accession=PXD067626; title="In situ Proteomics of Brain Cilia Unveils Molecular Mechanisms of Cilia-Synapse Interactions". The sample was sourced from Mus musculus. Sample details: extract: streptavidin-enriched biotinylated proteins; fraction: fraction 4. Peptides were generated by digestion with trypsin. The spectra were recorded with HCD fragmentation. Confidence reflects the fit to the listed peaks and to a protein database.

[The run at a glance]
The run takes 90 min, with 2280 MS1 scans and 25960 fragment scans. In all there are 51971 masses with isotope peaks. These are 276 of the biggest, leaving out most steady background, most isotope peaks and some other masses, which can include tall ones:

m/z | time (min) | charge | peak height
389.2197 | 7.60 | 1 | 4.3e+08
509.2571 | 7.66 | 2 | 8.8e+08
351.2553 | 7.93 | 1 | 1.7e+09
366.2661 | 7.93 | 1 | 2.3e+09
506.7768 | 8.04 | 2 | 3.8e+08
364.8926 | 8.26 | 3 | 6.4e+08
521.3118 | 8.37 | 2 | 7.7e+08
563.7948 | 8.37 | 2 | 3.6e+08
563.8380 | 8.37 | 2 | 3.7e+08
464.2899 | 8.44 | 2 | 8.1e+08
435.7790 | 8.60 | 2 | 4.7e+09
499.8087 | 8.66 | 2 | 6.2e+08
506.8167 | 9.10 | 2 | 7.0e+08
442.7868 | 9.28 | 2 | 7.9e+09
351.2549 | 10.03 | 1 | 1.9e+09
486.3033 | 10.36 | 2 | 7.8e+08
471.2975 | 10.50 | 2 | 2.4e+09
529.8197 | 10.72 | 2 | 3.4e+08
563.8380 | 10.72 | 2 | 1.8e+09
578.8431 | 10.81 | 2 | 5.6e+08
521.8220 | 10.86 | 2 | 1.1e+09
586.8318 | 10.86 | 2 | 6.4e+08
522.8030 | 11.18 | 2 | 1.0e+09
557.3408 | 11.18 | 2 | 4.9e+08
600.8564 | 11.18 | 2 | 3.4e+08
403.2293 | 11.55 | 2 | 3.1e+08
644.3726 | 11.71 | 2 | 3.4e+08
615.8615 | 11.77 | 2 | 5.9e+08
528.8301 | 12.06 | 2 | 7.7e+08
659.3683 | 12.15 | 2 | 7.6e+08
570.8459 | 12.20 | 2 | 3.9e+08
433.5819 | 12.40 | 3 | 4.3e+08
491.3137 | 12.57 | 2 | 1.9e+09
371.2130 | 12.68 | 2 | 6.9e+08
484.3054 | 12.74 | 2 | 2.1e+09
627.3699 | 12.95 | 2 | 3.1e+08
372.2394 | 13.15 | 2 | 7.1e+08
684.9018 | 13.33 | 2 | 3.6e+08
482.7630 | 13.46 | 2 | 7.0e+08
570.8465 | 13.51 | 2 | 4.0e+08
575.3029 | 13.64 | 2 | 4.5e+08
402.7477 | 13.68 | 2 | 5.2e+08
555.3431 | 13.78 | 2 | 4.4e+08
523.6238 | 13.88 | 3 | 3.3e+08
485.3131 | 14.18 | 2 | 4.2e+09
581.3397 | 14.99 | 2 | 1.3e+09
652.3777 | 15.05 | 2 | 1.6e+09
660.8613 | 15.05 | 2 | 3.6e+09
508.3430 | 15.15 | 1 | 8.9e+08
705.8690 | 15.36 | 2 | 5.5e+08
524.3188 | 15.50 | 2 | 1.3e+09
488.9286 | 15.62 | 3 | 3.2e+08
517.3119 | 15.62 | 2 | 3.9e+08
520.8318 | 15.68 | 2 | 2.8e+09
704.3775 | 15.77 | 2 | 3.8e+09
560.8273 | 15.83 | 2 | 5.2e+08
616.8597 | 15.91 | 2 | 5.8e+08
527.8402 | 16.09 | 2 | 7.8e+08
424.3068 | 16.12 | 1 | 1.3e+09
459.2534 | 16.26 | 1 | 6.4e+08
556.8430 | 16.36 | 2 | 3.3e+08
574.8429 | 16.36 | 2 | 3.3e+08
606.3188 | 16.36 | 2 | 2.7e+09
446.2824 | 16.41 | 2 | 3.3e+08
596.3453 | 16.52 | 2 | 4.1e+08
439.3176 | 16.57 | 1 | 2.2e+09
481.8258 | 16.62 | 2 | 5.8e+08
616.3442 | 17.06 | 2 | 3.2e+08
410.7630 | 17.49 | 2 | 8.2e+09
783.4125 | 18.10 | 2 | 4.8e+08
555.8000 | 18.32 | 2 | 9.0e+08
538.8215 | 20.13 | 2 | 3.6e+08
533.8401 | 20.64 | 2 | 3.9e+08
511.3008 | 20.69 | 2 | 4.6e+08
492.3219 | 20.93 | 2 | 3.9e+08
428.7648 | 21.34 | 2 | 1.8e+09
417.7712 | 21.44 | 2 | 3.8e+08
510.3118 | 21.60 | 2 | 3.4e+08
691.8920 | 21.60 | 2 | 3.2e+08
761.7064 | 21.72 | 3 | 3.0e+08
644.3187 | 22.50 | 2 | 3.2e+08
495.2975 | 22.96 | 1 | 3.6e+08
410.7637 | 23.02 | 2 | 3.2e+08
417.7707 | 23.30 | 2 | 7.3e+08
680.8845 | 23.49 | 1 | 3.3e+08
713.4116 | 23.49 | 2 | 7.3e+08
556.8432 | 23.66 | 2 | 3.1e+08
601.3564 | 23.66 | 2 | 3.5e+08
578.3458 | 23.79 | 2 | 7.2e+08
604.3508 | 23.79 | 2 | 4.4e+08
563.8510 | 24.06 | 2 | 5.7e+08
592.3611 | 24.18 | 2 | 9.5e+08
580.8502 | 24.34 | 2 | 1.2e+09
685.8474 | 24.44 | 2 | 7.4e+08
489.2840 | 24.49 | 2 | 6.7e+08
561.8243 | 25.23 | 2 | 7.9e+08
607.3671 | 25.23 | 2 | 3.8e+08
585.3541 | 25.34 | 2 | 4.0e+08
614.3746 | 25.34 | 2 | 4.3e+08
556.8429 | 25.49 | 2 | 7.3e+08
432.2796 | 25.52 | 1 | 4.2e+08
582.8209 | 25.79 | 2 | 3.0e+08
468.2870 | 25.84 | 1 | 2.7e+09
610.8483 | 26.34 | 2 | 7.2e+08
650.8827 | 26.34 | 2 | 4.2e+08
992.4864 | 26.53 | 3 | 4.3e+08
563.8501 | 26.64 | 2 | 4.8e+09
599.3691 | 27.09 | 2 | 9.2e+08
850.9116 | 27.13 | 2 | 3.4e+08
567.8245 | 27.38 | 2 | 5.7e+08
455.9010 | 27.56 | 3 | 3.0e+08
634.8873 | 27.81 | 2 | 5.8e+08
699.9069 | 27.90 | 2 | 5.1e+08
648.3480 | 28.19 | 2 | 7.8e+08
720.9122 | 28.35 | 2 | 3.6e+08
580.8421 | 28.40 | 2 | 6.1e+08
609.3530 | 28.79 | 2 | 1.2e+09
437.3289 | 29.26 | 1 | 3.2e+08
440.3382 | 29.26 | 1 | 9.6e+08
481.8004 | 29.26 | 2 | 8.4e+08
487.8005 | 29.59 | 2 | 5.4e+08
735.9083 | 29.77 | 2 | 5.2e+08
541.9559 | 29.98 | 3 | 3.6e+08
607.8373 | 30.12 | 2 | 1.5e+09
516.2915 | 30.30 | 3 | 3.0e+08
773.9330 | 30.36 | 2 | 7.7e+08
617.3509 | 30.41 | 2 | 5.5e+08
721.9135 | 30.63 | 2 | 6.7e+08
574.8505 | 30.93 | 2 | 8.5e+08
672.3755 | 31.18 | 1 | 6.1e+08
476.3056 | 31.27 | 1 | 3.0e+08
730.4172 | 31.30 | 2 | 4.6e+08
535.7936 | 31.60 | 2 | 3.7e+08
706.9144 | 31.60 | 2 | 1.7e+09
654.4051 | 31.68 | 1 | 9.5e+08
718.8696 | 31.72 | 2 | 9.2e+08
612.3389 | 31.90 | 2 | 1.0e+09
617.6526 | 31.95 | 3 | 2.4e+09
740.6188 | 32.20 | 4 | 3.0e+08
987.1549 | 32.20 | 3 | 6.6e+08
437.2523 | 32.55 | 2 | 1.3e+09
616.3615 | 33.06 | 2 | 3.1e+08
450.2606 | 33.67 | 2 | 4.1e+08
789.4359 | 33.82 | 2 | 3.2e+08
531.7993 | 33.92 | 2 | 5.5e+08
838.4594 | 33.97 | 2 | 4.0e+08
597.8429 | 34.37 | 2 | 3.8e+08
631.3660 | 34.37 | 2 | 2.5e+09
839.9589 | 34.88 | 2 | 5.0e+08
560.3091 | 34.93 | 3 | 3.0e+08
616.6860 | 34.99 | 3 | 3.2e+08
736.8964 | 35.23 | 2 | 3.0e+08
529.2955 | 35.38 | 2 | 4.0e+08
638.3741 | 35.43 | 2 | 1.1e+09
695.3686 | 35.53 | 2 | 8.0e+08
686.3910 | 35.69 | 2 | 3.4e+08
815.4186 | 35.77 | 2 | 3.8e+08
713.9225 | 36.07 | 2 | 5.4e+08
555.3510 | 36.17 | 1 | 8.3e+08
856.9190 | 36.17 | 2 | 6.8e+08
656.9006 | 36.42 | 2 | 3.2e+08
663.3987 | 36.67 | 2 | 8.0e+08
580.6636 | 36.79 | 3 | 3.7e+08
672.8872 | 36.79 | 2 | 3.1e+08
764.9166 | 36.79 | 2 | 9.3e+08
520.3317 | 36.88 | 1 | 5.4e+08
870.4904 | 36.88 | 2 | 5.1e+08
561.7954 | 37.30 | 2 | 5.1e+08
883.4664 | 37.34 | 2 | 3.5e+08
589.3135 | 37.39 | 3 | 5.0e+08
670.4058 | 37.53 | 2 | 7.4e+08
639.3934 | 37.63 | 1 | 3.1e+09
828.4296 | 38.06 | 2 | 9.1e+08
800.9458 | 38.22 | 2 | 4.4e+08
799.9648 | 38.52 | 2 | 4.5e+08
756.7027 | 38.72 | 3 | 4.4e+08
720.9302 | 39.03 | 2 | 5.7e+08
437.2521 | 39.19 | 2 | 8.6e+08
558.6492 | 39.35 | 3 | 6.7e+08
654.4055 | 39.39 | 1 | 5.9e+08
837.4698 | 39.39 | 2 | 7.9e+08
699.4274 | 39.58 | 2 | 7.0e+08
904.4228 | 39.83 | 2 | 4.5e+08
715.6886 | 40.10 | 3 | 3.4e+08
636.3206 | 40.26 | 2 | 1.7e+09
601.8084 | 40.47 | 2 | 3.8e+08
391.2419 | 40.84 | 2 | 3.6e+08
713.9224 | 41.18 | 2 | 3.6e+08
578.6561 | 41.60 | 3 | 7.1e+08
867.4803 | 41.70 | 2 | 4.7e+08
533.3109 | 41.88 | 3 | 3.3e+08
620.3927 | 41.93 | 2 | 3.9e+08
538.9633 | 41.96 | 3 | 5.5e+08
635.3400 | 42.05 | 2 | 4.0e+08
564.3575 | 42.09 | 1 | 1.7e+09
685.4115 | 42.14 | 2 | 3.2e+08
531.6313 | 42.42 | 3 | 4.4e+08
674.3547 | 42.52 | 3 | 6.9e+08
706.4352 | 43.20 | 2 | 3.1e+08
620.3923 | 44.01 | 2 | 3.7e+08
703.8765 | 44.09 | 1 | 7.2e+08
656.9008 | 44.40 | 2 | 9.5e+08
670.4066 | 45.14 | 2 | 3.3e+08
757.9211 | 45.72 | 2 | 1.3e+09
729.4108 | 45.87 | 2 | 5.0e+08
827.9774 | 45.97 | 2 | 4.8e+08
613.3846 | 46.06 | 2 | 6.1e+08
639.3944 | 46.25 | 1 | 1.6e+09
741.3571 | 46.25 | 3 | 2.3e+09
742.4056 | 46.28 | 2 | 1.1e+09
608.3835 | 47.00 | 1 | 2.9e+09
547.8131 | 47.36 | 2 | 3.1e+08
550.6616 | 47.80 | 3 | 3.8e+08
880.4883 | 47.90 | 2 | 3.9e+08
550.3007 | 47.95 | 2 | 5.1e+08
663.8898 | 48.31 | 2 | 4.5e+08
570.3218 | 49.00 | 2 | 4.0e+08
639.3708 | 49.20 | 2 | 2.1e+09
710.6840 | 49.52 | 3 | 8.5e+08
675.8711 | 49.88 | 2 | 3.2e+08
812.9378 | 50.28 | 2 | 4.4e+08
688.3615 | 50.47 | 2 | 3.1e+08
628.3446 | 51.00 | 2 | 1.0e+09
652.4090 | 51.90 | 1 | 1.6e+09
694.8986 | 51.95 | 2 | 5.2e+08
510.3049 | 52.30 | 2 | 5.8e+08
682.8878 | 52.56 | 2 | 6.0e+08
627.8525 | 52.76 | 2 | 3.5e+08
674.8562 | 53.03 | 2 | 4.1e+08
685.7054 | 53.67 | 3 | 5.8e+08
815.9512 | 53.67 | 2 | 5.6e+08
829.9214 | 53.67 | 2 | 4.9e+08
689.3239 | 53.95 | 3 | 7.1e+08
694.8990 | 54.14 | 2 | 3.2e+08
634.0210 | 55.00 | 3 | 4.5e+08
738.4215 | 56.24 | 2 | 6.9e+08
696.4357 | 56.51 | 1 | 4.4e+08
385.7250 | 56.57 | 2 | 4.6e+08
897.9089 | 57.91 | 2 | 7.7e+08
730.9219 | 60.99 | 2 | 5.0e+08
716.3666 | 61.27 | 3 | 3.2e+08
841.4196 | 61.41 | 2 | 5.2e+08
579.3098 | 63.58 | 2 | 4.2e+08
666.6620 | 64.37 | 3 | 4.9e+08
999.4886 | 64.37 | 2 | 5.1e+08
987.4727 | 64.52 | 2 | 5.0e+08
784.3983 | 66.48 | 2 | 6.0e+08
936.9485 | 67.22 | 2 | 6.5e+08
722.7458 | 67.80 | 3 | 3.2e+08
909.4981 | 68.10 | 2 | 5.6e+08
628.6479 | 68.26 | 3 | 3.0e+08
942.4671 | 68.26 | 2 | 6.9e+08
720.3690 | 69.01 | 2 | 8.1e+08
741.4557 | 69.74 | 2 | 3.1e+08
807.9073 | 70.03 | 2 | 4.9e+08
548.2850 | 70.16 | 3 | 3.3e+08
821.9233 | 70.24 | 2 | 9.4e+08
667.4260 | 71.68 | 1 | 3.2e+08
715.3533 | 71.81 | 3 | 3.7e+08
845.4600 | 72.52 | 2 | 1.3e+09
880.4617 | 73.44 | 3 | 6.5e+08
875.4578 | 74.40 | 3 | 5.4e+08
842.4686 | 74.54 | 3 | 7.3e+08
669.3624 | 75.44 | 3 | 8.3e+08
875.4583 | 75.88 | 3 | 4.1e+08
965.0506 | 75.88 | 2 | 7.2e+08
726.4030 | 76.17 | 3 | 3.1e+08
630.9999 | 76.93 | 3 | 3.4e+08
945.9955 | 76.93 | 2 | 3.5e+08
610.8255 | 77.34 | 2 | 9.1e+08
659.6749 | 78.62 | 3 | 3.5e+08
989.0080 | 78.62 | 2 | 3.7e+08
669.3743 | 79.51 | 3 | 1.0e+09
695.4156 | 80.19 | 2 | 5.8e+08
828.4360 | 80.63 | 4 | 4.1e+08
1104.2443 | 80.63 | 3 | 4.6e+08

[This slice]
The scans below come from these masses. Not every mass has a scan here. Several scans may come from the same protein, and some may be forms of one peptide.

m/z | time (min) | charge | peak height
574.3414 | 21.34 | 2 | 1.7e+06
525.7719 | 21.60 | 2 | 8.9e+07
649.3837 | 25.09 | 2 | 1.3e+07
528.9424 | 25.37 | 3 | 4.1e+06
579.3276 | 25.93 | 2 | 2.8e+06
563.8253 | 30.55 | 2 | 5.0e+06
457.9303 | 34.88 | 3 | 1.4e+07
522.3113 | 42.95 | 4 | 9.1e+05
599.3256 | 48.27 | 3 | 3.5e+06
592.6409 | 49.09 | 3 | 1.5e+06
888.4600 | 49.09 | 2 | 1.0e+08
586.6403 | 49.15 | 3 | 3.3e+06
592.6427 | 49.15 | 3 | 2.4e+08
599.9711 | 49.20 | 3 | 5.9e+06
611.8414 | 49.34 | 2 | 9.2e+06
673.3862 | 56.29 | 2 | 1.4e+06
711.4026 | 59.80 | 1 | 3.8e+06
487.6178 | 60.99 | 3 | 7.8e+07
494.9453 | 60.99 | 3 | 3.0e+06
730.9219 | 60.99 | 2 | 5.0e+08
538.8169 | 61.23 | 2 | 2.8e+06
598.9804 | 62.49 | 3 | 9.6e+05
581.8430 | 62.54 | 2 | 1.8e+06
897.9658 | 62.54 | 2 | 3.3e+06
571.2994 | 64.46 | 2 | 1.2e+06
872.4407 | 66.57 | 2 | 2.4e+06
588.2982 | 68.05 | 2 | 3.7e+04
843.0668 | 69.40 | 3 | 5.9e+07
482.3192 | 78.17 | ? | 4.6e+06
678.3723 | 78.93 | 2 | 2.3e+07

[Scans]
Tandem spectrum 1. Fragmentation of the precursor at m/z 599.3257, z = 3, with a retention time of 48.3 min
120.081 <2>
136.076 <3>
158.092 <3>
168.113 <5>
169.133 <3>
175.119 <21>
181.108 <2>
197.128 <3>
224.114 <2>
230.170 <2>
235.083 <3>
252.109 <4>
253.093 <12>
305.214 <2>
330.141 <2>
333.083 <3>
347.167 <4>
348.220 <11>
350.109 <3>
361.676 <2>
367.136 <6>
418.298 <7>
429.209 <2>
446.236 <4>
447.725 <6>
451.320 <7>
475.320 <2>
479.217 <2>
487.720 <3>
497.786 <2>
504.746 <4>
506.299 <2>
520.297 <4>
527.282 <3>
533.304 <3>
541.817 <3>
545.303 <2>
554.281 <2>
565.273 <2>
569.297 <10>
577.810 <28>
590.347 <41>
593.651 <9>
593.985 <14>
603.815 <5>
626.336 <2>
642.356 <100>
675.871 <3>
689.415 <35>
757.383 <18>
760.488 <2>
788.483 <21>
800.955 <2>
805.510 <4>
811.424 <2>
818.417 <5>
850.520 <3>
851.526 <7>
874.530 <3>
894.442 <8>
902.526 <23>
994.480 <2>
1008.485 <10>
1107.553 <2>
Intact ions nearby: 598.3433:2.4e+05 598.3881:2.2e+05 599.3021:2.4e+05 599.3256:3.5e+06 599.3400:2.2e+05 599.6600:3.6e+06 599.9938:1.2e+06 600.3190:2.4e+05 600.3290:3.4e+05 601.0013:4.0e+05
ID: [TMTpro]-IGDVVNHDPVVGDR
Chance of being right: 99%
Runners-up: none close
Source protein: Glycogen phosphorylase, brain form (Pygb, Q8CI94)
Annotation:
ion	m/z
y6	642.36
b3	590.35
b4	689.42
b8^2	577.81
b6	902.53
b5	788.48
y1	175.12
y7	757.38
precursor-NH3^3 isotope	593.99
internal-HD	253.09
y9	1008.49
b8-NH3^2	569.30
precursor-NH3^3	593.65
y8	894.44
b1	418.30
y8^2	447.73
internal-NHD	367.14
y11^2	603.82
y4	446.24
y3	347.17
b7^2	520.30
y9^2	504.75
internal-NH	252.11
internal-PV	197.13
internal-PV-CO	169.13
y1-NH3	158.09
b10^2	675.87
a6	874.53
y4-NH3	429.21
intact tag	305.21
b13^2	811.42
y3-NH3	330.14
b2	475.32
y10	1107.55
internal-NH-CO	224.11
a5	760.49
y5	545.30
b9^2	626.34
y10^2	554.28

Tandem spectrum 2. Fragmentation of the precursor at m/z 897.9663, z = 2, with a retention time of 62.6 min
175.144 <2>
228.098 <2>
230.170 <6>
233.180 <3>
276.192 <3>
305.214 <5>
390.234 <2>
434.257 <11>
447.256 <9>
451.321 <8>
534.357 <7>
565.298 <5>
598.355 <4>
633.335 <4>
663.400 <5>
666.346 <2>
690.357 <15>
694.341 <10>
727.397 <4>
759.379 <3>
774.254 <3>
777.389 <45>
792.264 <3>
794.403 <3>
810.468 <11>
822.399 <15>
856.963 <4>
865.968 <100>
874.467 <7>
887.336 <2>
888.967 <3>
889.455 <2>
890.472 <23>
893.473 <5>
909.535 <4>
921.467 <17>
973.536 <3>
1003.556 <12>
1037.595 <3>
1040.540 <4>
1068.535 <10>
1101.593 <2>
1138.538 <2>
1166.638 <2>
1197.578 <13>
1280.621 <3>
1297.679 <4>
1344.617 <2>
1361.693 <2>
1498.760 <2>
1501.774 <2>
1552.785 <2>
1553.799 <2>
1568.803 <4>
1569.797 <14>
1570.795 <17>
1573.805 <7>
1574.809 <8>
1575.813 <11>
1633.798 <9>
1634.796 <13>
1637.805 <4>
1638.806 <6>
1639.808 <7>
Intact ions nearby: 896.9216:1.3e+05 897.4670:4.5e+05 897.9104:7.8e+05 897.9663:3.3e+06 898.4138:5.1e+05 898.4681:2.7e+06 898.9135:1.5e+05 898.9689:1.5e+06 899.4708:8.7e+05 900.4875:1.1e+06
ID: [TMTpro]-EMEQVFEM[Oxidation]K[TMTpro]
Chance of being right: 99%
Runners-up: none close
Source protein: Septin-7 (Septin7, O55131)
Annotation:
ion	m/z
precursor-CH4SO^2	865.97
b5	921.47
b4	822.40
b7	1197.58
b1	434.26
y4-CH4SO	810.47
b6	1068.54
b3	694.34
y1	451.32
y2-CH4SO	534.36
y4	874.47
y3-CH4SO	663.40
a5	893.47
b2	565.30
intact tag	305.21
y2	598.36
y8-CH4SO	1297.68
y3	727.40
a6	1040.54
y5-CH4SO	909.54
a4	794.40
y5	973.54
precursor-H2O^2	888.97
y6-CH4SO	1037.60
b8-CH4SO	1280.62
precursor-NH3^2	889.46
b8	1344.62
y6	1101.59
a3	666.35
y7-CH4SO	1166.64

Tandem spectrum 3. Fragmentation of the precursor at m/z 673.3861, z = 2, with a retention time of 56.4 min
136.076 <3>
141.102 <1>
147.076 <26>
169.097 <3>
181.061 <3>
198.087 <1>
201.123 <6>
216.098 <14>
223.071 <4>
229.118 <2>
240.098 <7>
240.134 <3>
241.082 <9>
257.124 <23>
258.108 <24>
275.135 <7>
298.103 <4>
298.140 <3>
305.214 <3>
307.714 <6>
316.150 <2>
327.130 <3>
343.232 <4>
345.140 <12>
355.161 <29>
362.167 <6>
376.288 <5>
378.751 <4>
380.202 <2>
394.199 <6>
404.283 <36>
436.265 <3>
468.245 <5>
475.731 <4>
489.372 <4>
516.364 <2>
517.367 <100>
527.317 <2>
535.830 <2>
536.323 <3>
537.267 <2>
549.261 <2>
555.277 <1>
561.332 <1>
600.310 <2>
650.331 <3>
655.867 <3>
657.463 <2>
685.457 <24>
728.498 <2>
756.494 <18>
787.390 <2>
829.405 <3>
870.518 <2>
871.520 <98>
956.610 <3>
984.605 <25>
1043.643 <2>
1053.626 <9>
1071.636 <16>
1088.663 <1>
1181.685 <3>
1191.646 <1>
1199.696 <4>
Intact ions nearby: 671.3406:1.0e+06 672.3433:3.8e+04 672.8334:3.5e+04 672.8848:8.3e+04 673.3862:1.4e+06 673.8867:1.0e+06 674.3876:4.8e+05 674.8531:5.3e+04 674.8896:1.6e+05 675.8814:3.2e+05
ID: [TMTpro]-VIPAADLSQQ
Chance of being right: 99%
Runners-up: none close
Source protein: Glycogen phosphorylase, brain form (Pygb, Q8CI94)
Annotation:
ion	m/z
b2	517.37
b6	871.52
b1	404.28
internal-PAAD	355.16
y1	147.08
b7	984.61
y2-NH3	258.11
b4	685.46
y2-H2O	257.12
b5	756.49
b8	1071.64
internal-SQ	216.10
y3-NH3	345.14
b8-H2O	1053.63
y2	275.14
internal-LS	201.12
y3	362.17
a1	376.29
internal-PAADL	468.25
b9	1199.70
a2	489.37
internal-DLS-H2O	298.14
a7	956.61
internal-PAA	240.13
intact tag	305.21
b9-H2O	1181.69
y8	829.41
internal-PA	169.10
a8	1043.64
a4	657.46
internal-DL	229.12
internal-DLS	316.15
a5	728.50
internal-PA-CO	141.10
internal-PAADLS	555.28
internal-SQ-H2O	198.09

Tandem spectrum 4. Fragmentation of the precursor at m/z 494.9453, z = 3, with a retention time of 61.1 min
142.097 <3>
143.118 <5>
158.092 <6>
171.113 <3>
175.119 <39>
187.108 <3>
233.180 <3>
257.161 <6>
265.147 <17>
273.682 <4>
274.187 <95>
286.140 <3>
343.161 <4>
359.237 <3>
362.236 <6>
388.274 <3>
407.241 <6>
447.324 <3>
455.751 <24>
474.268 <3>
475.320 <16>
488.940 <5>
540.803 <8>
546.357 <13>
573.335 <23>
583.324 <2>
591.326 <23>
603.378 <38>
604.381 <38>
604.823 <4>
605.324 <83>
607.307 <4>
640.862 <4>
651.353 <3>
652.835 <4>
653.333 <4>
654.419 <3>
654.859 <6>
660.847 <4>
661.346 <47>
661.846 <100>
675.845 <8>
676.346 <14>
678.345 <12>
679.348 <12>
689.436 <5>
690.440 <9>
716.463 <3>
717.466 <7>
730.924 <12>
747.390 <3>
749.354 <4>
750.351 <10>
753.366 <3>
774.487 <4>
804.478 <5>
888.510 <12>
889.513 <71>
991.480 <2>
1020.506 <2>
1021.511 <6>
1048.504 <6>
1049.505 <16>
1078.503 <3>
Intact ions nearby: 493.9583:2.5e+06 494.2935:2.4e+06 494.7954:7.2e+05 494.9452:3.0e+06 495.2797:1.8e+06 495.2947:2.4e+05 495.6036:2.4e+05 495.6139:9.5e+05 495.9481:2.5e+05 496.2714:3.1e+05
ID: [TMTpro]-GIAGLGDVAEVR + a sodium ion in place of a proton (+21.982 Da) (site open)
Chance of being right: 90%
Runners-up: none close
Source protein: Glycogen phosphorylase, brain form (Pygb, Q8CI94)
Annotation:
ion	m/z
y2	274.19
y1	175.12
b4	603.38
y5	573.34
b2	475.32
b3	546.36
b1	362.24
y2-NH3	257.16
y1-NH3	158.09
precursor-H2O^3	488.94
y7-H2O	749.35
b5	716.46
a2	447.32
y4	474.27
y10-NH3	991.48

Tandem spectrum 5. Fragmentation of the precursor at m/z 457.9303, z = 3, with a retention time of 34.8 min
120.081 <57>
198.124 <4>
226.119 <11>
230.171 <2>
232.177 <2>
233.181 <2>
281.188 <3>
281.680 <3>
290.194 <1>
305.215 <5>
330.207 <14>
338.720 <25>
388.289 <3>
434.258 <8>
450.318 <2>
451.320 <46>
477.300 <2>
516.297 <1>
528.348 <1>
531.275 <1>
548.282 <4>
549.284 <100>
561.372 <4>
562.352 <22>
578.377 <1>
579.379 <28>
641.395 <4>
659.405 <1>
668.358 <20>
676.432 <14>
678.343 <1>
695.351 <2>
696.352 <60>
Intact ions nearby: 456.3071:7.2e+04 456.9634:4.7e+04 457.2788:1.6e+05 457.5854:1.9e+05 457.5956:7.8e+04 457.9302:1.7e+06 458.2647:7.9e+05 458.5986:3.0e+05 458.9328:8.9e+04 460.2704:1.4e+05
ID: unidentified

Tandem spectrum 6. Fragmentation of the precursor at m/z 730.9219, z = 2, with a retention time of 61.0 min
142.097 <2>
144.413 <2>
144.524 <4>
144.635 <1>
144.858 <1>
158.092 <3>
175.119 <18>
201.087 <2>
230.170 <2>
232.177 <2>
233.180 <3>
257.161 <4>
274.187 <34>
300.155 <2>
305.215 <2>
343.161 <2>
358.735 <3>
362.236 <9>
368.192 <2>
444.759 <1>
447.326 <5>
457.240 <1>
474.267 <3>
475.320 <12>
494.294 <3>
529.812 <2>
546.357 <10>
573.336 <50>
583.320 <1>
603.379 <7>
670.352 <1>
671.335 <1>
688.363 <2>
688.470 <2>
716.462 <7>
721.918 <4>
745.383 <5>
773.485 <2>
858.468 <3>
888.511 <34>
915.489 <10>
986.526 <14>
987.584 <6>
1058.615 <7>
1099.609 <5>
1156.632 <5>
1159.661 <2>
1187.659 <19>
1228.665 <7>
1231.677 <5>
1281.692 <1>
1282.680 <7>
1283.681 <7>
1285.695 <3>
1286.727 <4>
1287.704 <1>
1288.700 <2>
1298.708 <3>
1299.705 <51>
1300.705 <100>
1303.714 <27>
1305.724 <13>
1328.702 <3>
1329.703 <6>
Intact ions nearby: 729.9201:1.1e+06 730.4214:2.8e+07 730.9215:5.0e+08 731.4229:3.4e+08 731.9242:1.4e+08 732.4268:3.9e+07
Compared with scan 4, this peptide measures about 21.98 Da lighter. Recurring here: that scan's b2, b3, b4, b5, y1, y2, y4 and y5.
ID: [TMTpro]-GIAGLGDVAEVR
Chance of being right: 99%
Runners-up: none close
Source protein: Glycogen phosphorylase, brain form (Pygb, Q8CI94)
Annotation:
ion	m/z
y5	573.34
b7	888.51
y2	274.19
b10	1187.66
y1	175.12
y10	986.53
b2	475.32
y9	915.49
b3	546.36
b1	362.24
b4	603.38
b5	716.46
b9	1058.62
b8	987.58
y11	1099.61
y7	745.38
a2	447.33
b11	1286.73
y2-NH3	257.16
precursor-H2O^2	721.92
y1-NH3	158.09
y4	474.27
y8	858.47
intact tag	305.22
b6	773.49
internal-AE	201.09
a10	1159.66
y6	688.36
internal-VAE	300.16
internal-GLGD	343.16
a5	688.47
y6-NH3	671.34
y6-H2O	670.35
y4-NH3	457.24

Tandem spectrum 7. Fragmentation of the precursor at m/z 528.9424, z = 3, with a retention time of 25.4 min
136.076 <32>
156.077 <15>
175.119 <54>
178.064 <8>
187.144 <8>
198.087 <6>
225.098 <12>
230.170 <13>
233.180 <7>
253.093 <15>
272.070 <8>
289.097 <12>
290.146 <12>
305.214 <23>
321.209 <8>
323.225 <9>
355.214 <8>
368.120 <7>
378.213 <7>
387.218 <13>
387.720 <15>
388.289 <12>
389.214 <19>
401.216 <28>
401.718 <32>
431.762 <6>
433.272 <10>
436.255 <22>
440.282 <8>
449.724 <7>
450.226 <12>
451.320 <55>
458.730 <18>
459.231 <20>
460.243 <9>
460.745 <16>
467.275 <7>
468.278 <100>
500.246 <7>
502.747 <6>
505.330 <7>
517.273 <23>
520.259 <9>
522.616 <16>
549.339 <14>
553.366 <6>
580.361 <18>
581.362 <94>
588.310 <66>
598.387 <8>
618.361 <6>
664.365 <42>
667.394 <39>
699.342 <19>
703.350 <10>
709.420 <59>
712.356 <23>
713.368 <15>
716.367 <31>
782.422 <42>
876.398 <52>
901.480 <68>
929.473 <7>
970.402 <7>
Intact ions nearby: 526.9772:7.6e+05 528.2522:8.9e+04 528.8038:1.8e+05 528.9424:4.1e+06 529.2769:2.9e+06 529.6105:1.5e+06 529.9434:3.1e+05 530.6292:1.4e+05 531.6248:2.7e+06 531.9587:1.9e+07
ID: [TMTpro]-YIQC[Carbamidomethyl]QAQVDR
Chance of being right: 99%
Runners-up: none close
Source protein: Glycogen phosphorylase, brain form (Pygb, Q8CI94)
Annotation:
ion	m/z
b1	468.28
b2	581.36
y5	588.31
b3	709.42
y1	175.12
y7	876.40
Y immonium	136.08
y6	716.37
y4	517.27
intact tag	305.21
y3	389.21
y6-NH3	699.34
y2	290.15
internal-QC[Carbamidomethyl]	289.10
a1	440.28
y4-NH3	500.25
a2	553.37

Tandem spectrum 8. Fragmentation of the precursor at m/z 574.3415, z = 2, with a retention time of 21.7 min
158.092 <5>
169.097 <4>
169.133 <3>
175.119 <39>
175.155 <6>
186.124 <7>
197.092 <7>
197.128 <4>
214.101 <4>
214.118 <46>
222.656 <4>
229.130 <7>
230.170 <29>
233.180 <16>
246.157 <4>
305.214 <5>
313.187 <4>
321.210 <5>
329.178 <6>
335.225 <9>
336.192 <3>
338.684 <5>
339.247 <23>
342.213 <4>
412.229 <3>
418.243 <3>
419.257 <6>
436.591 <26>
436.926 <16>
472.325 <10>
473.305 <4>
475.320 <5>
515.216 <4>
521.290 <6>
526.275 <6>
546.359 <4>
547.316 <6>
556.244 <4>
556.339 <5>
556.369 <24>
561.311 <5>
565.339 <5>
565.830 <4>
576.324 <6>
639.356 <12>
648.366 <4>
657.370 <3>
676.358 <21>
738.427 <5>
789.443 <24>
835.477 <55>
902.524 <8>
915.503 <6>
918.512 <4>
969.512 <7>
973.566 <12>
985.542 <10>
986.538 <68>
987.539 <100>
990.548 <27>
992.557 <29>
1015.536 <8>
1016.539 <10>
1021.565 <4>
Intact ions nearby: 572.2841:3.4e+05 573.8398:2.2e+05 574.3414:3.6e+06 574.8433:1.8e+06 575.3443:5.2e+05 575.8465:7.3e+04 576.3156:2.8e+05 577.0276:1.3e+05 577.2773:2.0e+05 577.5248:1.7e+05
ID: [TMTpro]-NQELLAR
Chance of being right: 98%
Runners-up: none close
Source protein: Mitotic spindle assembly checkpoint protein MAD1 (Mad1l1, Q9WTX8)
Annotation:
ion	m/z
y1	175.12
b4	789.44
b3	676.36
b6	973.57
y4	472.33
b5	902.52
y2-NH3	229.13
b2	547.32
b1	419.26
intact tag	305.21
precursor-H2O^2	565.34
y1-NH3	158.09
precursor-NH3^2	565.83
y3-NH3	342.21
a3	648.37
y2	246.16

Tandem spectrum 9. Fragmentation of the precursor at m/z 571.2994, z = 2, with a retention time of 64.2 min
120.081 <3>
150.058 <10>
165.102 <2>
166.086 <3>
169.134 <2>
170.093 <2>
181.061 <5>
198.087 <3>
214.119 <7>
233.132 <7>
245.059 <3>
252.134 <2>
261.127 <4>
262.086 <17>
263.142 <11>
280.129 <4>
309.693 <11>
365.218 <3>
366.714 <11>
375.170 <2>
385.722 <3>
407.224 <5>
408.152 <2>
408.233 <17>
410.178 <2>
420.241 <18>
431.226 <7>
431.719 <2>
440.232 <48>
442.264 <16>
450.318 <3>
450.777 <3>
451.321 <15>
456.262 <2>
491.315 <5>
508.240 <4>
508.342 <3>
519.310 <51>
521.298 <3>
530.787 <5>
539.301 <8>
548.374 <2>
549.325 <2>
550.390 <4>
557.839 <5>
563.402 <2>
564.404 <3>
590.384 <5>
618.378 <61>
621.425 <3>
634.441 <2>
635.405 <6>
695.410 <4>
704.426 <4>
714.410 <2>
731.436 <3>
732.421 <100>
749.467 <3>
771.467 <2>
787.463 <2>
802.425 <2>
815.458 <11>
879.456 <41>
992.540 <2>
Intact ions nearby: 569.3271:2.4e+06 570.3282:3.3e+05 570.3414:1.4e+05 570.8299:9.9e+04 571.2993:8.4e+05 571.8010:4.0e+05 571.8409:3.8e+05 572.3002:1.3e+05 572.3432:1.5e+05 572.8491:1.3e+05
ID: [TMTpro]-DVVNM[Oxidation]LM
Chance of being right: 99%
Runners-up: none close
Source protein: Glycogen phosphorylase, brain form (Pygb, Q8CI94)
Annotation:
ion	m/z
b4	732.42
b3	618.38
b2	519.31
b5	879.46
b1	420.24
internal-NM[Oxidation]	262.09
b5-CH4SO	815.46
y2	263.14
y1	150.06
precursor-CH4SO^2	539.30
internal-VN	214.12
internal-M[Oxidation]L-CO	233.13
a2	491.32
a3	590.38
a4	704.43
internal-M[Oxidation]L	261.13
y3	410.18
b6	992.54
b4-H2O	714.41
internal-NM[Oxidation]L	375.17

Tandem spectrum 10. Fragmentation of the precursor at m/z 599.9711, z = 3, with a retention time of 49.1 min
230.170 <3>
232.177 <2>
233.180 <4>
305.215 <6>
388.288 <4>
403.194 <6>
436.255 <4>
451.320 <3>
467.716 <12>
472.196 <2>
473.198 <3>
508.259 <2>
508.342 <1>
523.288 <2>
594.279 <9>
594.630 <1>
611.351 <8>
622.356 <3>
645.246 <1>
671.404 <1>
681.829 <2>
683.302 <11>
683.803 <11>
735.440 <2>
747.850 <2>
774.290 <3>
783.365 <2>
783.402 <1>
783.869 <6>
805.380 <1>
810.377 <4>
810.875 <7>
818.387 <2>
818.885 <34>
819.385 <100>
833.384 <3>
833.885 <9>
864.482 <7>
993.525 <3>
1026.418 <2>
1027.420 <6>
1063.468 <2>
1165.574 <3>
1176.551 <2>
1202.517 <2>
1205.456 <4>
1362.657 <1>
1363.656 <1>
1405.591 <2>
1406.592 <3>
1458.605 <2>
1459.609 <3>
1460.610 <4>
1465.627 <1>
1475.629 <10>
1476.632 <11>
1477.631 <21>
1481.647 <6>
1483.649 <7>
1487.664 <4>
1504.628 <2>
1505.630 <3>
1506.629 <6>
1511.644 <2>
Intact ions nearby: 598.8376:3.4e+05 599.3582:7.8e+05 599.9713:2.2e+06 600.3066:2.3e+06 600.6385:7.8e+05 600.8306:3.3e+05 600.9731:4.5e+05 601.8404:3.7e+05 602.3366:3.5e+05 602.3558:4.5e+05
ID: [TMTpro]-MSVIEEGDC[Carbamidomethyl]K[TMTpro] + a sodium ion in place of a proton (+21.982 Da) (site open)
Chance of being right: 40%
Runners-up: anything else 60%
Source protein: Glycogen phosphorylase, brain form (Pygb, Q8CI94), if the peptide is right
Annotation:
ion	m/z
y5^2	467.72
y2	611.35
b5	864.48
y4^2	403.19
intact tag	305.22
b1	436.26
y1	451.32
b3	622.36
b6	993.53
b4	735.44
b2	523.29
y6	1063.47
y9^2	681.83
y7	1176.55
y9 isotope	1363.66
y4	805.38
y9	1362.66

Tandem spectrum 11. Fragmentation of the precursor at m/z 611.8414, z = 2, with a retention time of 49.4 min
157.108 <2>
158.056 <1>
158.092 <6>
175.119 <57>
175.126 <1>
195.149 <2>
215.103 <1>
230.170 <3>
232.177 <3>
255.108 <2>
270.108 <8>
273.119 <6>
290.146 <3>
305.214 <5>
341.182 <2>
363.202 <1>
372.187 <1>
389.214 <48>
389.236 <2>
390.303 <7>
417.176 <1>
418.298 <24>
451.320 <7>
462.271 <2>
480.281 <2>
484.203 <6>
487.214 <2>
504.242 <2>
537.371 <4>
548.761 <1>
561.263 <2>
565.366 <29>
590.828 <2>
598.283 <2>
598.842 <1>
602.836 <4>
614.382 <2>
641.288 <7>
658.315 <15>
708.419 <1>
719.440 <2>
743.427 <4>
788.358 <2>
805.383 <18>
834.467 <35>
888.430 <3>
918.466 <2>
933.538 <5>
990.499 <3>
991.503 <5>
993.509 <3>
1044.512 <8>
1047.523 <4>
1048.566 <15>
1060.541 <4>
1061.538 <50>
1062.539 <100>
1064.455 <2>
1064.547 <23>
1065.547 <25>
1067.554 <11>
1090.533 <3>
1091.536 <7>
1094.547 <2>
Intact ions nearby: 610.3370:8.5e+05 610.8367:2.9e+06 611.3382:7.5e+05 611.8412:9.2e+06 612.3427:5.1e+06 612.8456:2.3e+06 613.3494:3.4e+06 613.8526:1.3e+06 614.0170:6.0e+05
ID: [TMTpro]-LFPGDVDR
Chance of being right: 99%
Runners-up: none close
Source protein: Glycogen phosphorylase, brain form (Pygb, Q8CI94)
Annotation:
ion	m/z
y1	175.12
y3	389.21
b5	834.47
b2	565.37
b1	418.30
y7	805.38
y6	658.32
b7	1048.57
internal-PGD	270.11
y6-NH3	641.29
a1	390.30
internal-PGDVD	484.20
y1-NH3	158.09
y2-NH3	273.12
b6	933.54
intact tag	305.21
a2	537.37
precursor-H2O^2	602.84
y2	290.15
y5	561.26
y4-NH3	487.21
y1-H2O	157.11
y4	504.24
y7-NH3	788.36
b4	719.44
y3-NH3	372.19
internal-DV	215.10
internal-FPGD	417.18

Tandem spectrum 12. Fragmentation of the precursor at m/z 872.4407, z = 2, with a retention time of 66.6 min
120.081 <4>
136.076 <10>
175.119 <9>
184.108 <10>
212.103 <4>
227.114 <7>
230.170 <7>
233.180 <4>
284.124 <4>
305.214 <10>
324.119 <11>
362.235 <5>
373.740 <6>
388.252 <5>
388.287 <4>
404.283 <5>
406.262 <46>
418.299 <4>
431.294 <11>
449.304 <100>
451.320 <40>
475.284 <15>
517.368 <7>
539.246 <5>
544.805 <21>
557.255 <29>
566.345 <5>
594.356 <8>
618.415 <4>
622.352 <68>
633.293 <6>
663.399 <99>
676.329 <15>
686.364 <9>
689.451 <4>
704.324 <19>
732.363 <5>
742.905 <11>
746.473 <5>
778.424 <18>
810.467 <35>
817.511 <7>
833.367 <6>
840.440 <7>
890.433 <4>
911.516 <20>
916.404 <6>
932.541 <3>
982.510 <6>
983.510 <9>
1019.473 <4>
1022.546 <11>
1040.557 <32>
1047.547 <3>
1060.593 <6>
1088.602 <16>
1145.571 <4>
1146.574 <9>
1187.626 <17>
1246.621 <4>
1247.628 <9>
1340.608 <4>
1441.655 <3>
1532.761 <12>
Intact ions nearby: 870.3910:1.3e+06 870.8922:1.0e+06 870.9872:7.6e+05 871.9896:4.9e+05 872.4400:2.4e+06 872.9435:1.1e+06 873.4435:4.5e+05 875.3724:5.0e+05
ID: [TMTpro]-TC[Trioxidation]FETFPDK[TMTpro]
Chance of being right: 90%
Runners-up: none close
Source protein: Glycogen phosphorylase, brain form (Pygb, Q8CI94)
Annotation:
ion	m/z
y3	663.40
b1	406.26
y1	451.32
y4	810.47
y6	1040.56
b2	557.26
y5	911.52
b3	704.32
y7	1187.63
a3	676.33
y6-H2O	1022.55
intact tag	305.21
b5-H2O	916.40
b4	833.37
b2-H2O	539.25
y2	566.35
F immonium	120.08

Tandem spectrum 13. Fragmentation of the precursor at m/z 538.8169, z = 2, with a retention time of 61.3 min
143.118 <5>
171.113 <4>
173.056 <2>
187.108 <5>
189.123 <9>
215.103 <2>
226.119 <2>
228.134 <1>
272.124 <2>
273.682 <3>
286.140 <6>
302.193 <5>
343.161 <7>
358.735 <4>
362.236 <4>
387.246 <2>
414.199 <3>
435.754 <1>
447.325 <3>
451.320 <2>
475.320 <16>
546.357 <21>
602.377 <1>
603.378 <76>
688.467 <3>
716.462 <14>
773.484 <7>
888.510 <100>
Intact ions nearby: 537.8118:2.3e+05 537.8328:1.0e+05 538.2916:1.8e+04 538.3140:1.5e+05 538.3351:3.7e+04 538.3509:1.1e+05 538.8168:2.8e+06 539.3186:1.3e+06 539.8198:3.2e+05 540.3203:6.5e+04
Compared with scan 6, the neutral mass is about 384.21 Da lighter. The peaks in common include that scan's b1, b2, b3, b4, b5, b6 and b7. Shifted by that mass: scan 6's y5 to 189.12 (y2 here).
ID: [TMTpro]-GIAGLGDVA
Chance of being right: 99%
Runners-up: none close
Source protein: Glycogen phosphorylase, brain form (Pygb, Q8CI94)
Annotation:
ion	m/z
b7	888.51
b4	603.38
b3	546.36
b2	475.32
b5	716.46
y2	189.12
y4-H2O	343.16
b6	773.48
y3-H2O	286.14
internal-DV-CO	187.11
b1	362.24
y2-H2O	171.11
a5	688.47
a2	447.33
internal-DV	215.10
internal-GDV	272.12
internal-GD	173.06
internal-GLG	228.13

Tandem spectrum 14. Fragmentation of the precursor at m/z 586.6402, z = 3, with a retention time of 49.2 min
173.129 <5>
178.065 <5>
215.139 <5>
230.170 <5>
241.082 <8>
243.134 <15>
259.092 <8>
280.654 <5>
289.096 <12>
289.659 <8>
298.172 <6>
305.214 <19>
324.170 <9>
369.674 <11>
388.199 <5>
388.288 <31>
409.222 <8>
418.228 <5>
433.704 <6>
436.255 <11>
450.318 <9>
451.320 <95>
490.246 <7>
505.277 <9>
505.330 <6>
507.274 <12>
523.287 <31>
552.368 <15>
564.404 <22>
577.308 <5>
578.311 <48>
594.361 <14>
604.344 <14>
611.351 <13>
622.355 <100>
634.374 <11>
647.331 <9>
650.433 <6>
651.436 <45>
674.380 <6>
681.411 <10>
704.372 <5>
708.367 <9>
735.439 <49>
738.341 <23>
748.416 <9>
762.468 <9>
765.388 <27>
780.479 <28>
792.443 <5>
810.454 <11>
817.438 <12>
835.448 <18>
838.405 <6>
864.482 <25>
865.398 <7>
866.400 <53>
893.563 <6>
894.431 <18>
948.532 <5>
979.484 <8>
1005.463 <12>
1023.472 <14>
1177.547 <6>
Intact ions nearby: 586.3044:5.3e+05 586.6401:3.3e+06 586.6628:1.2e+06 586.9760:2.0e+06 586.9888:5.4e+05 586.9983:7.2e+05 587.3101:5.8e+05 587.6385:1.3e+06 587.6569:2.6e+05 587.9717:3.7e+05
ID: [TMTpro]-MSVIEEGD[Dehydrated]C[Carbamidomethyl]K[TMTpro]
Chance of being right: 85%
Runners-up: anything else 15%
Source protein: Glycogen phosphorylase, brain form (Pygb, Q8CI94)
Annotation:
ion	m/z
b3	622.36
y1	451.32
b4	735.44
b2	523.29
y4	765.39
b5	864.48
intact tag	305.21
y5	894.43
internal-IE	243.13
b3-H2O	604.34
y6	1023.47
a3	594.36
y2	611.35
y6-H2O	1005.46
b1	436.26
b2-H2O	505.28
y3	708.37
internal-EE	259.09
internal-EE-H2O	241.08
internal-IE-CO	215.14

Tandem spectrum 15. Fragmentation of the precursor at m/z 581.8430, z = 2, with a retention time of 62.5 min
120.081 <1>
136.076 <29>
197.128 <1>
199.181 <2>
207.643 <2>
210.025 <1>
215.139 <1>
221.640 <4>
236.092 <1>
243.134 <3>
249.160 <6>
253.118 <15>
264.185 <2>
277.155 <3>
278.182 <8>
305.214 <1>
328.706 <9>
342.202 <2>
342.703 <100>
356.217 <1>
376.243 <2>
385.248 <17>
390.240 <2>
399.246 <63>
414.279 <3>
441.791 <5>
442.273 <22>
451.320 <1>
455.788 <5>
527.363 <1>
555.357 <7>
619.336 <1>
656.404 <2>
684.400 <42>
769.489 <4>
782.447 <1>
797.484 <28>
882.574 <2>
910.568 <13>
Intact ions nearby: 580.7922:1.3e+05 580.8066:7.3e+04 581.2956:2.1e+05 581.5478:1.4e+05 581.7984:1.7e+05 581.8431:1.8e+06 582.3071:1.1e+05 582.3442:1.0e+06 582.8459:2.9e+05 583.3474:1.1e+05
ID: [TMTpro]-HLEIIYA
Chance of being right: 95%
Runners-up: none close
Source protein: Glycogen phosphorylase, brain form (Pygb, Q8CI94)
Annotation:
ion	m/z
b4^2	399.25
b3	684.40
Y immonium	136.08
b4	797.48
b1	442.27
y2	253.12
b5	910.57
b2	555.36
internal-IY-CO	249.16
b5^2	455.79
a4	769.49
internal-IY	277.16
internal-LE	243.13
a1	414.28
a5	882.57
a3	656.40
b4-H2O^2	390.24
internal-LEI	356.22
intact tag	305.21
internal-LE-CO	215.14
a2	527.36

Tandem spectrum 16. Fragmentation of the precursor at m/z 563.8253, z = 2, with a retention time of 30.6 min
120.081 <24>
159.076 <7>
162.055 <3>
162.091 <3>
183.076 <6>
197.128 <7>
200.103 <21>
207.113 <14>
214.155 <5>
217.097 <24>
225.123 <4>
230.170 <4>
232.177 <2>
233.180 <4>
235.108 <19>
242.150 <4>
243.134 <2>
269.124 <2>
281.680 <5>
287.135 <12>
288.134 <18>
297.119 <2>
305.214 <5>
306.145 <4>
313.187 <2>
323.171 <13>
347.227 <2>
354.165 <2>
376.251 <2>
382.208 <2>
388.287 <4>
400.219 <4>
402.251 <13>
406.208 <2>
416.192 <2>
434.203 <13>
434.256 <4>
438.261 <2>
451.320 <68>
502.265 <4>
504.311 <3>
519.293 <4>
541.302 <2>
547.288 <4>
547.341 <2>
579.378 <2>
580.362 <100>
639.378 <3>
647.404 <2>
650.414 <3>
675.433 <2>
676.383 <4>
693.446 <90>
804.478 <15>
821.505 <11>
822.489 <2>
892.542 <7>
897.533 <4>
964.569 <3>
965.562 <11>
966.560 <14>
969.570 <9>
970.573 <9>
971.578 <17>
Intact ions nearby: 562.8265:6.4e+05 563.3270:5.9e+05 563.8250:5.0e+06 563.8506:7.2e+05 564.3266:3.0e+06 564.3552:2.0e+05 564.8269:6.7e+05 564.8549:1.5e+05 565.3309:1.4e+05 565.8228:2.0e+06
ID: FSAQLEK[TMTpro]
Chance of being right: 98%
Runners-up: none close
Source protein: Glycogen phosphorylase, brain form (Pygb, Q8CI94)
Annotation:
ion	m/z
y2	580.36
y3	693.45
y1	451.32
b2-H2O	217.10
F immonium	120.08
internal-AQ	200.10
b2	235.11
b3-H2O	288.13
y4-NH3	804.48
a2	207.11
y4-H2O^2	402.25
b4	434.20
internal-SAQ	287.14
y4	821.51
y5	892.54
internal-SA	159.08
internal-QL-CO	214.16
intact tag	305.21
b5	547.29
b3	306.15
internal-SAQL	400.22
internal-QL	242.15
internal-LE-H2O	225.12
a5	519.29
y3-H2O	675.43
internal-SAQ-H2O	269.12
internal-LE	243.13
internal-AQL	313.19
a4	406.21
b4-H2O	416.19
y5-NH3^2	438.26

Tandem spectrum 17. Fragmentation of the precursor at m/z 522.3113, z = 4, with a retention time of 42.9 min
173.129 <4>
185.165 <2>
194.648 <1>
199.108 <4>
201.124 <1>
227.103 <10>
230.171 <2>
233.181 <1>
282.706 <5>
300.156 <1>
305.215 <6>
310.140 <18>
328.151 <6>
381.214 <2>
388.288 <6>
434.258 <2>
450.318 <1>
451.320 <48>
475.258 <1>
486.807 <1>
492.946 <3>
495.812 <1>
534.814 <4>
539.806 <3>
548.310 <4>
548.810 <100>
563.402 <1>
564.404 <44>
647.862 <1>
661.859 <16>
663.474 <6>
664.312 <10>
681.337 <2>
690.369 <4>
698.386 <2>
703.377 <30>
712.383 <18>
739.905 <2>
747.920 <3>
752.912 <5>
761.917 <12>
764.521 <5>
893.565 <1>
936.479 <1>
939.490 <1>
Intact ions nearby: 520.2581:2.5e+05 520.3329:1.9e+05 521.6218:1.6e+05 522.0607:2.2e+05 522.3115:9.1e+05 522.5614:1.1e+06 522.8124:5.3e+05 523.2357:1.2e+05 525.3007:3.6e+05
ID: [TMTpro]-EDDK[TMTpro]PETVIK[TMTpro]
Chance of being right: 99%
Runners-up: none close
Source protein: GTP:AMP phosphotransferase AK3, mitochondrial (Ak3, Q9WTP7)
Annotation:
ion	m/z
b4^2	548.81
y1	451.32
y2	564.40
b7-H2O^2	703.38
internal-PET-H2O	310.14
b7^2	712.38
b6^2	661.86
b8^2	761.92
internal-PE	227.10
b3	664.31
y3	663.47
intact tag	305.22
internal-PET	328.15
y2^2	282.71
y4	764.52
b8-H2O^2	752.91
internal-PE-CO	199.11
internal-TV-CO	173.13
b4-H2O^2	539.81
b1	434.26
y6-H2O^2	486.81
y6^2	495.81
internal-TV	201.12
y5	893.57

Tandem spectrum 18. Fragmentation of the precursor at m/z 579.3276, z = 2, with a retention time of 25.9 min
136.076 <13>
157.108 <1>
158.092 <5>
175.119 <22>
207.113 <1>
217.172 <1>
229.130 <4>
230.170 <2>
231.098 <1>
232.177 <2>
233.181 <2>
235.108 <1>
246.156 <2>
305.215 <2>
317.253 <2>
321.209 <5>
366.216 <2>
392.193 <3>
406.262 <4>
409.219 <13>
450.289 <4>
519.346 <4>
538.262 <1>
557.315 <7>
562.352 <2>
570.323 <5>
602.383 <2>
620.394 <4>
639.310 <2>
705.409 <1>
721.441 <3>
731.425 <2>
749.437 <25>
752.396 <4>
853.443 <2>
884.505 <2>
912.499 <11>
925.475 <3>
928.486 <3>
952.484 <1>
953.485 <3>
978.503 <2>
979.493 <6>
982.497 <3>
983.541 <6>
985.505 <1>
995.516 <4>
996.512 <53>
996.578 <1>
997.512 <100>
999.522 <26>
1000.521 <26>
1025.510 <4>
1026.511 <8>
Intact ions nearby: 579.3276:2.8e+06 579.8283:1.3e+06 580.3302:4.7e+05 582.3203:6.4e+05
ID: [TMTpro]-TITEYAR
Chance of being right: 99%
Runners-up: none close
Source protein: Glycogen phosphorylase, brain form (Pygb, Q8CI94)
Annotation:
ion	m/z
b4	749.44
y1	175.12
Y immonium	136.08
y3	409.22
b5	912.50
b6	983.54
precursor-H2O^2	570.32
y1-NH3	158.09
b1	406.26
b3	620.39
y2-NH3	229.13
y6	752.40
b2	519.35
y3-NH3	392.19
a4	721.44
y5	639.31
b4-H2O	731.43
intact tag	305.22
b3-H2O	602.38
y2	246.16
a5	884.51
y4	538.26
y1-H2O	157.11

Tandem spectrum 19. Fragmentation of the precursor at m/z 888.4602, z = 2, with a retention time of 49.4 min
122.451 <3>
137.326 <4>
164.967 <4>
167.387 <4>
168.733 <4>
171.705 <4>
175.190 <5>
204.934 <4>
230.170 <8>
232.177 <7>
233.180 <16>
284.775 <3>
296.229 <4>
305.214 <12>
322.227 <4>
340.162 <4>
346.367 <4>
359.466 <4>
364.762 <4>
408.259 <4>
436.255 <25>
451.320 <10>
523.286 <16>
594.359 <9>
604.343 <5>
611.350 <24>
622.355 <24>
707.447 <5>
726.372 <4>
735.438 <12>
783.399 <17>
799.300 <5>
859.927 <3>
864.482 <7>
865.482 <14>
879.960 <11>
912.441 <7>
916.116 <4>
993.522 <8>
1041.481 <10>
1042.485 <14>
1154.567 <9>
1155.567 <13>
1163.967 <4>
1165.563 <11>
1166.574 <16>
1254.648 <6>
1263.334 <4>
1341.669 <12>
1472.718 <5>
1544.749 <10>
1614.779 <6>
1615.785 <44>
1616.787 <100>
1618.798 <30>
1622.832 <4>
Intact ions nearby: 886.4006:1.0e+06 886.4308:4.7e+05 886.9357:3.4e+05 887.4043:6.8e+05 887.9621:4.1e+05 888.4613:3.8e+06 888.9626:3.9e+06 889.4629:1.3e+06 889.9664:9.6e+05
Against scan 14, the neutral mass is about 18.01 Da heavier. Recurring here: that scan's b1, b2, b3, b4, b5, y1 and y2. Shifted by that mass: that scan's y3 to 726.37, y4 to 783.40, y5 to 912.44, y6 to 1041.48.
ID: [TMTpro]-MSVIEEGDC[Carbamidomethyl]K[TMTpro]
Chance of being right: 99%
Runners-up: none close
Source protein: Glycogen phosphorylase, brain form (Pygb, Q8CI94)
Annotation:
ion	m/z
b1	436.26
y2	611.35
b3	622.36
y4	783.40
b2	523.29
intact tag	305.21
b4	735.44
b8	1165.56
y6	1041.48
y1	451.32
y7	1154.57
a3	594.36
b6	993.52
b5	864.48
y5	912.44
a4	707.45
b3-H2O	604.34
y3	726.37
a1	408.26

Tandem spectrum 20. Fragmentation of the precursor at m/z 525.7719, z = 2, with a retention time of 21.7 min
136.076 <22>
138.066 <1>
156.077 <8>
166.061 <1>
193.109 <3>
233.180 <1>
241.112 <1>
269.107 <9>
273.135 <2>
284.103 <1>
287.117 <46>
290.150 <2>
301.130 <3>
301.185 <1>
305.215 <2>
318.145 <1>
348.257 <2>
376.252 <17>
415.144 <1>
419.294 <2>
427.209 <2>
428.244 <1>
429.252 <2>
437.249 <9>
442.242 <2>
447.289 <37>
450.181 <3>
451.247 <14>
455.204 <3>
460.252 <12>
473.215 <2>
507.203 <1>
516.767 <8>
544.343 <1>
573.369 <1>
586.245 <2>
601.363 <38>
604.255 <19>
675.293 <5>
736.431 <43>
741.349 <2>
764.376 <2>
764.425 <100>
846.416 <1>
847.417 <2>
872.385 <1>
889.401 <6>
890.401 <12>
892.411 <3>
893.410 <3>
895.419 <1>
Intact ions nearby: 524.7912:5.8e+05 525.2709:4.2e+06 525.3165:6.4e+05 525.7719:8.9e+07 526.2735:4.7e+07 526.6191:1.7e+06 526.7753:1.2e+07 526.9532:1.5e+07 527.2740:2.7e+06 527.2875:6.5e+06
ID: [TMTpro]-AAPGYHM
Chance of being right: 99%
Runners-up: none close
Source protein: Glycogen phosphorylase, brain form (Pygb, Q8CI94) (or a close relative)
Annotation:
ion	m/z
b5	764.43
y2	287.12
a5	736.43
b4	601.36
b2	447.29
Y immonium	136.08
y5	604.26
b1	376.25
b6^2	451.25
y2-H2O	269.11
precursor-H2O^2	516.77
y6	675.29
internal-YH	301.13
internal-PGYH	455.20
y3	450.18
a2	419.29
a1	348.26
b6-H2O^2	442.24
internal-YH-CO	273.14
intact tag	305.22
a4	573.37
y4	507.20
b3	544.34
internal-PGY	318.15

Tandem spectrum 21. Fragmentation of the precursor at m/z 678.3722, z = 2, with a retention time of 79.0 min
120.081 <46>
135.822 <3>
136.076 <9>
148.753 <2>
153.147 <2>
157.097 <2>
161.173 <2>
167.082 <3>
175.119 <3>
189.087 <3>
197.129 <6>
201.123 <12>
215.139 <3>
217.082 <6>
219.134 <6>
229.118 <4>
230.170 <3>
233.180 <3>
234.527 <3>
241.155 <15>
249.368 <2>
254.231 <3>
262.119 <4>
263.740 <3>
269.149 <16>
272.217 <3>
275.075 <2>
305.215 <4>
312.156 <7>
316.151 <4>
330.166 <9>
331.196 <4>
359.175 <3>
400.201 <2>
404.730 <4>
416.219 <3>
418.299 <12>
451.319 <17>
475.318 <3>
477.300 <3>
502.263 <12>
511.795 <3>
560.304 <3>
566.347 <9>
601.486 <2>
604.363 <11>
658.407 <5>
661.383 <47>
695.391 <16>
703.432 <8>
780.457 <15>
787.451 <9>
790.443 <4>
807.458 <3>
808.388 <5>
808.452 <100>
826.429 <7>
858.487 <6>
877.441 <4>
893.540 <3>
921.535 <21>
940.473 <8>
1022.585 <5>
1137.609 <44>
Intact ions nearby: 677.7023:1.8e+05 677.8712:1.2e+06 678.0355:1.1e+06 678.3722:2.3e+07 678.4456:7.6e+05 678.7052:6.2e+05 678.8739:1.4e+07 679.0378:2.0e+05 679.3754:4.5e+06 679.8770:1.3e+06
ID: [TMTpro]-IGEGFLTDLS
Chance of being right: 99%
Runners-up: none close
Source protein: Glycogen phosphorylase, brain form (Pygb, Q8CI94)
Annotation:
ion	m/z
b5	808.45
b4	661.38
F immonium	120.08
b8	1137.61
b6	921.54
a5	780.46
b1	418.30
y2-H2O	201.12
b3	604.36
internal-LTD	330.17
internal-LTD-H2O	312.16
y2	219.13
internal-LT-H2O	197.13
internal-TD	217.08
b7	1022.59
internal-DL	229.12
b5-H2O	790.44
y3-H2O	316.15
intact tag	305.22
a6	893.54
internal-TD-CO	189.09
b2	475.32
internal-LT	215.14

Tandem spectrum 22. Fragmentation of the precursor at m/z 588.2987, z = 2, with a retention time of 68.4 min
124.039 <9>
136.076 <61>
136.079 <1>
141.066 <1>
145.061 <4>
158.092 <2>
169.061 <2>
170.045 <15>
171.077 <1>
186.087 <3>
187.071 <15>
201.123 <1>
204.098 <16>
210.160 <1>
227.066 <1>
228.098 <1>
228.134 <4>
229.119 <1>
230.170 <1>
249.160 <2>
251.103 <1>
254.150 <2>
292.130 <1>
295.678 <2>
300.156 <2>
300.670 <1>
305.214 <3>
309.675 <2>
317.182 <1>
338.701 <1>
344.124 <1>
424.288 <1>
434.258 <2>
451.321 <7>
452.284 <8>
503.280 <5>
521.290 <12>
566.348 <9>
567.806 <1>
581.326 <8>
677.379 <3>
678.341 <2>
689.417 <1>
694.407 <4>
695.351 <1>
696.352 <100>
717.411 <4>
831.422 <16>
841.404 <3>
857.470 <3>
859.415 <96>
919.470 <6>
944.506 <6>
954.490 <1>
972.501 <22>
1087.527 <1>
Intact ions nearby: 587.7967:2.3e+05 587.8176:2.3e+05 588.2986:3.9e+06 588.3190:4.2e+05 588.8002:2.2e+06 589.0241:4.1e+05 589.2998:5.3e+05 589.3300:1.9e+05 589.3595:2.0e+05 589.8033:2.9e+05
ID: [TMTpro]-FEDYLNA
Chance of being right: 95%
Runners-up: none close
Source protein: Septin-7 (Septin7, O55131)
Annotation:
ion	m/z
b3	696.35
b4	859.42
Y immonium	136.08
b5	972.50
a4	831.42
y2	204.10
y2-NH3	187.07
b1	452.28
b2	581.33
a5	944.51
internal-LN	228.13
y2-H2O	186.09
b4-H2O	841.40
intact tag	305.21
y3-NH3	300.16
b3-H2O	678.34
a1	424.29
y3	317.18
b5-H2O	954.49

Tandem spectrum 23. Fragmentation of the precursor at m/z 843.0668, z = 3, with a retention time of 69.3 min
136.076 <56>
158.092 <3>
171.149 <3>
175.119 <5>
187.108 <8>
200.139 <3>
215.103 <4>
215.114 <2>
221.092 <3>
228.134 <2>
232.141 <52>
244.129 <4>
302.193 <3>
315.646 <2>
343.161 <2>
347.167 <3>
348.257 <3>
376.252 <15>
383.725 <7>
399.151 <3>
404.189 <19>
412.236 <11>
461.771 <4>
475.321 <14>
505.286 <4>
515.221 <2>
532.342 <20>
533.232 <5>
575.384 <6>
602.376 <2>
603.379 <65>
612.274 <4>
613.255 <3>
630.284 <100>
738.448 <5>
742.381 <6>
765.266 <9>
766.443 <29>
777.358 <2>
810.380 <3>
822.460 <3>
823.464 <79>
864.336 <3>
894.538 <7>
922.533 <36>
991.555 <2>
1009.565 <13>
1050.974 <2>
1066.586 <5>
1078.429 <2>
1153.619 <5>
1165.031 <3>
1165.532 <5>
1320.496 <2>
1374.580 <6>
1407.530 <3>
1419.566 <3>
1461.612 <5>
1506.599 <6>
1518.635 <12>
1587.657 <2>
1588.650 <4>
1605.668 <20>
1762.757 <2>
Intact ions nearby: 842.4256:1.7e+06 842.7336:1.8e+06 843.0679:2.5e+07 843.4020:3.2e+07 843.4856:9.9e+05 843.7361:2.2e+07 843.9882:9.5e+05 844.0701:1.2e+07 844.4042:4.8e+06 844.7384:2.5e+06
ID: none found

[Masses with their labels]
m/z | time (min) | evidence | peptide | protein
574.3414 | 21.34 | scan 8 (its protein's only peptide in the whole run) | [TMTpro]-NQELLAR | Mad1l1 (rests on one peptide)
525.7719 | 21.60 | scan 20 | [TMTpro]-AAPGYHM | Pygb (or a close relative)
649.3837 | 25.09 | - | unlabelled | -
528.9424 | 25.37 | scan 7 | [TMTpro]-YIQC[Carbamidomethyl]QAQVDR | Pygb
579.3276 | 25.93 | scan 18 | [TMTpro]-TITEYAR | Pygb
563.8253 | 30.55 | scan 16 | FSAQLEK[TMTpro] | Pygb
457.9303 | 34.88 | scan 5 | unlabelled | -
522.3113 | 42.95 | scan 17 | [TMTpro]-EDDK[TMTpro]PETVIK[TMTpro] | Ak3
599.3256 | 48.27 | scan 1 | [TMTpro]-IGDVVNHDPVVGDR | Pygb
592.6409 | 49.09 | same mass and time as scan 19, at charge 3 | [TMTpro]-MSVIEEGDC[Carbamidomethyl]K[TMTpro] | Pygb
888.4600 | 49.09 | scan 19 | [TMTpro]-MSVIEEGDC[Carbamidomethyl]K[TMTpro] | Pygb
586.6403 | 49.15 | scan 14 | [TMTpro]-MSVIEEGD[Dehydrated]C[Carbamidomethyl]K[TMTpro] | Pygb
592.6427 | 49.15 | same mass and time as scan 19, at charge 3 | [TMTpro]-MSVIEEGDC[Carbamidomethyl]K[TMTpro] | Pygb
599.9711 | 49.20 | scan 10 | [TMTpro]-MSVIEEGDC[Carbamidomethyl]K[TMTpro] and a sodium ion in place of a proton (+21.982 Da), position not fixed by the fragments (only a guess) | Pygb, if the peptide is right
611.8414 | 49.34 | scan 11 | [TMTpro]-LFPGDVDR | Pygb
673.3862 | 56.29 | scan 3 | [TMTpro]-VIPAADLSQQ | Pygb
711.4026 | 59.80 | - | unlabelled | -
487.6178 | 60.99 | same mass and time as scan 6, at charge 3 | [TMTpro]-GIAGLGDVAEVR | Pygb
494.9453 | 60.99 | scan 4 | [TMTpro]-GIAGLGDVAEVR plus a sodium ion in place of a proton (+21.982 Da), site not determined | Pygb
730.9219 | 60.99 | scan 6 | [TMTpro]-GIAGLGDVAEVR | Pygb
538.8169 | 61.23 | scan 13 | [TMTpro]-GIAGLGDVA | Pygb
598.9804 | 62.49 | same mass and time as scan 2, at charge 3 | [TMTpro]-EMEQVFEM[Oxidation]K[TMTpro] | Septin7
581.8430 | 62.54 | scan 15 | [TMTpro]-HLEIIYA | Pygb
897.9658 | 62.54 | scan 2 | [TMTpro]-EMEQVFEM[Oxidation]K[TMTpro] | Septin7
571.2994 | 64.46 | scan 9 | [TMTpro]-DVVNM[Oxidation]LM | Pygb
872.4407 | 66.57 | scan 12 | [TMTpro]-TC[Trioxidation]FETFPDK[TMTpro] | Pygb
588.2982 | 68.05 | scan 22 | [TMTpro]-FEDYLNA | Septin7
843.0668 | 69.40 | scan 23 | unlabelled | -
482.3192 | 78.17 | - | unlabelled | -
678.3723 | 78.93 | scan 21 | [TMTpro]-IGEGFLTDLS | Pygb

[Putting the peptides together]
- Scans 1, 3, 4, 6, 7, 9, 11, 12, 13, 14, 15, 16, 18, 19, 20 and 21: 14 peptides of Glycogen phosphorylase, brain form (Pygb, Q8CI94). These scans cover residues 18-29, 325-333, 400-406, 418-425, 429-438, 508-517, 546-552, 610-616, 627-640, 657-666, 761-767, 781-790 and 817-823 of its 843 residues. 1 of the peptides could also come from a close relative. Scan 10 may belong here too.
- Scans 2 and 22: 2 peptides of Septin-7 (Septin7, O55131). These scans cover residues 137-143 and 355-363 of its 436 residues.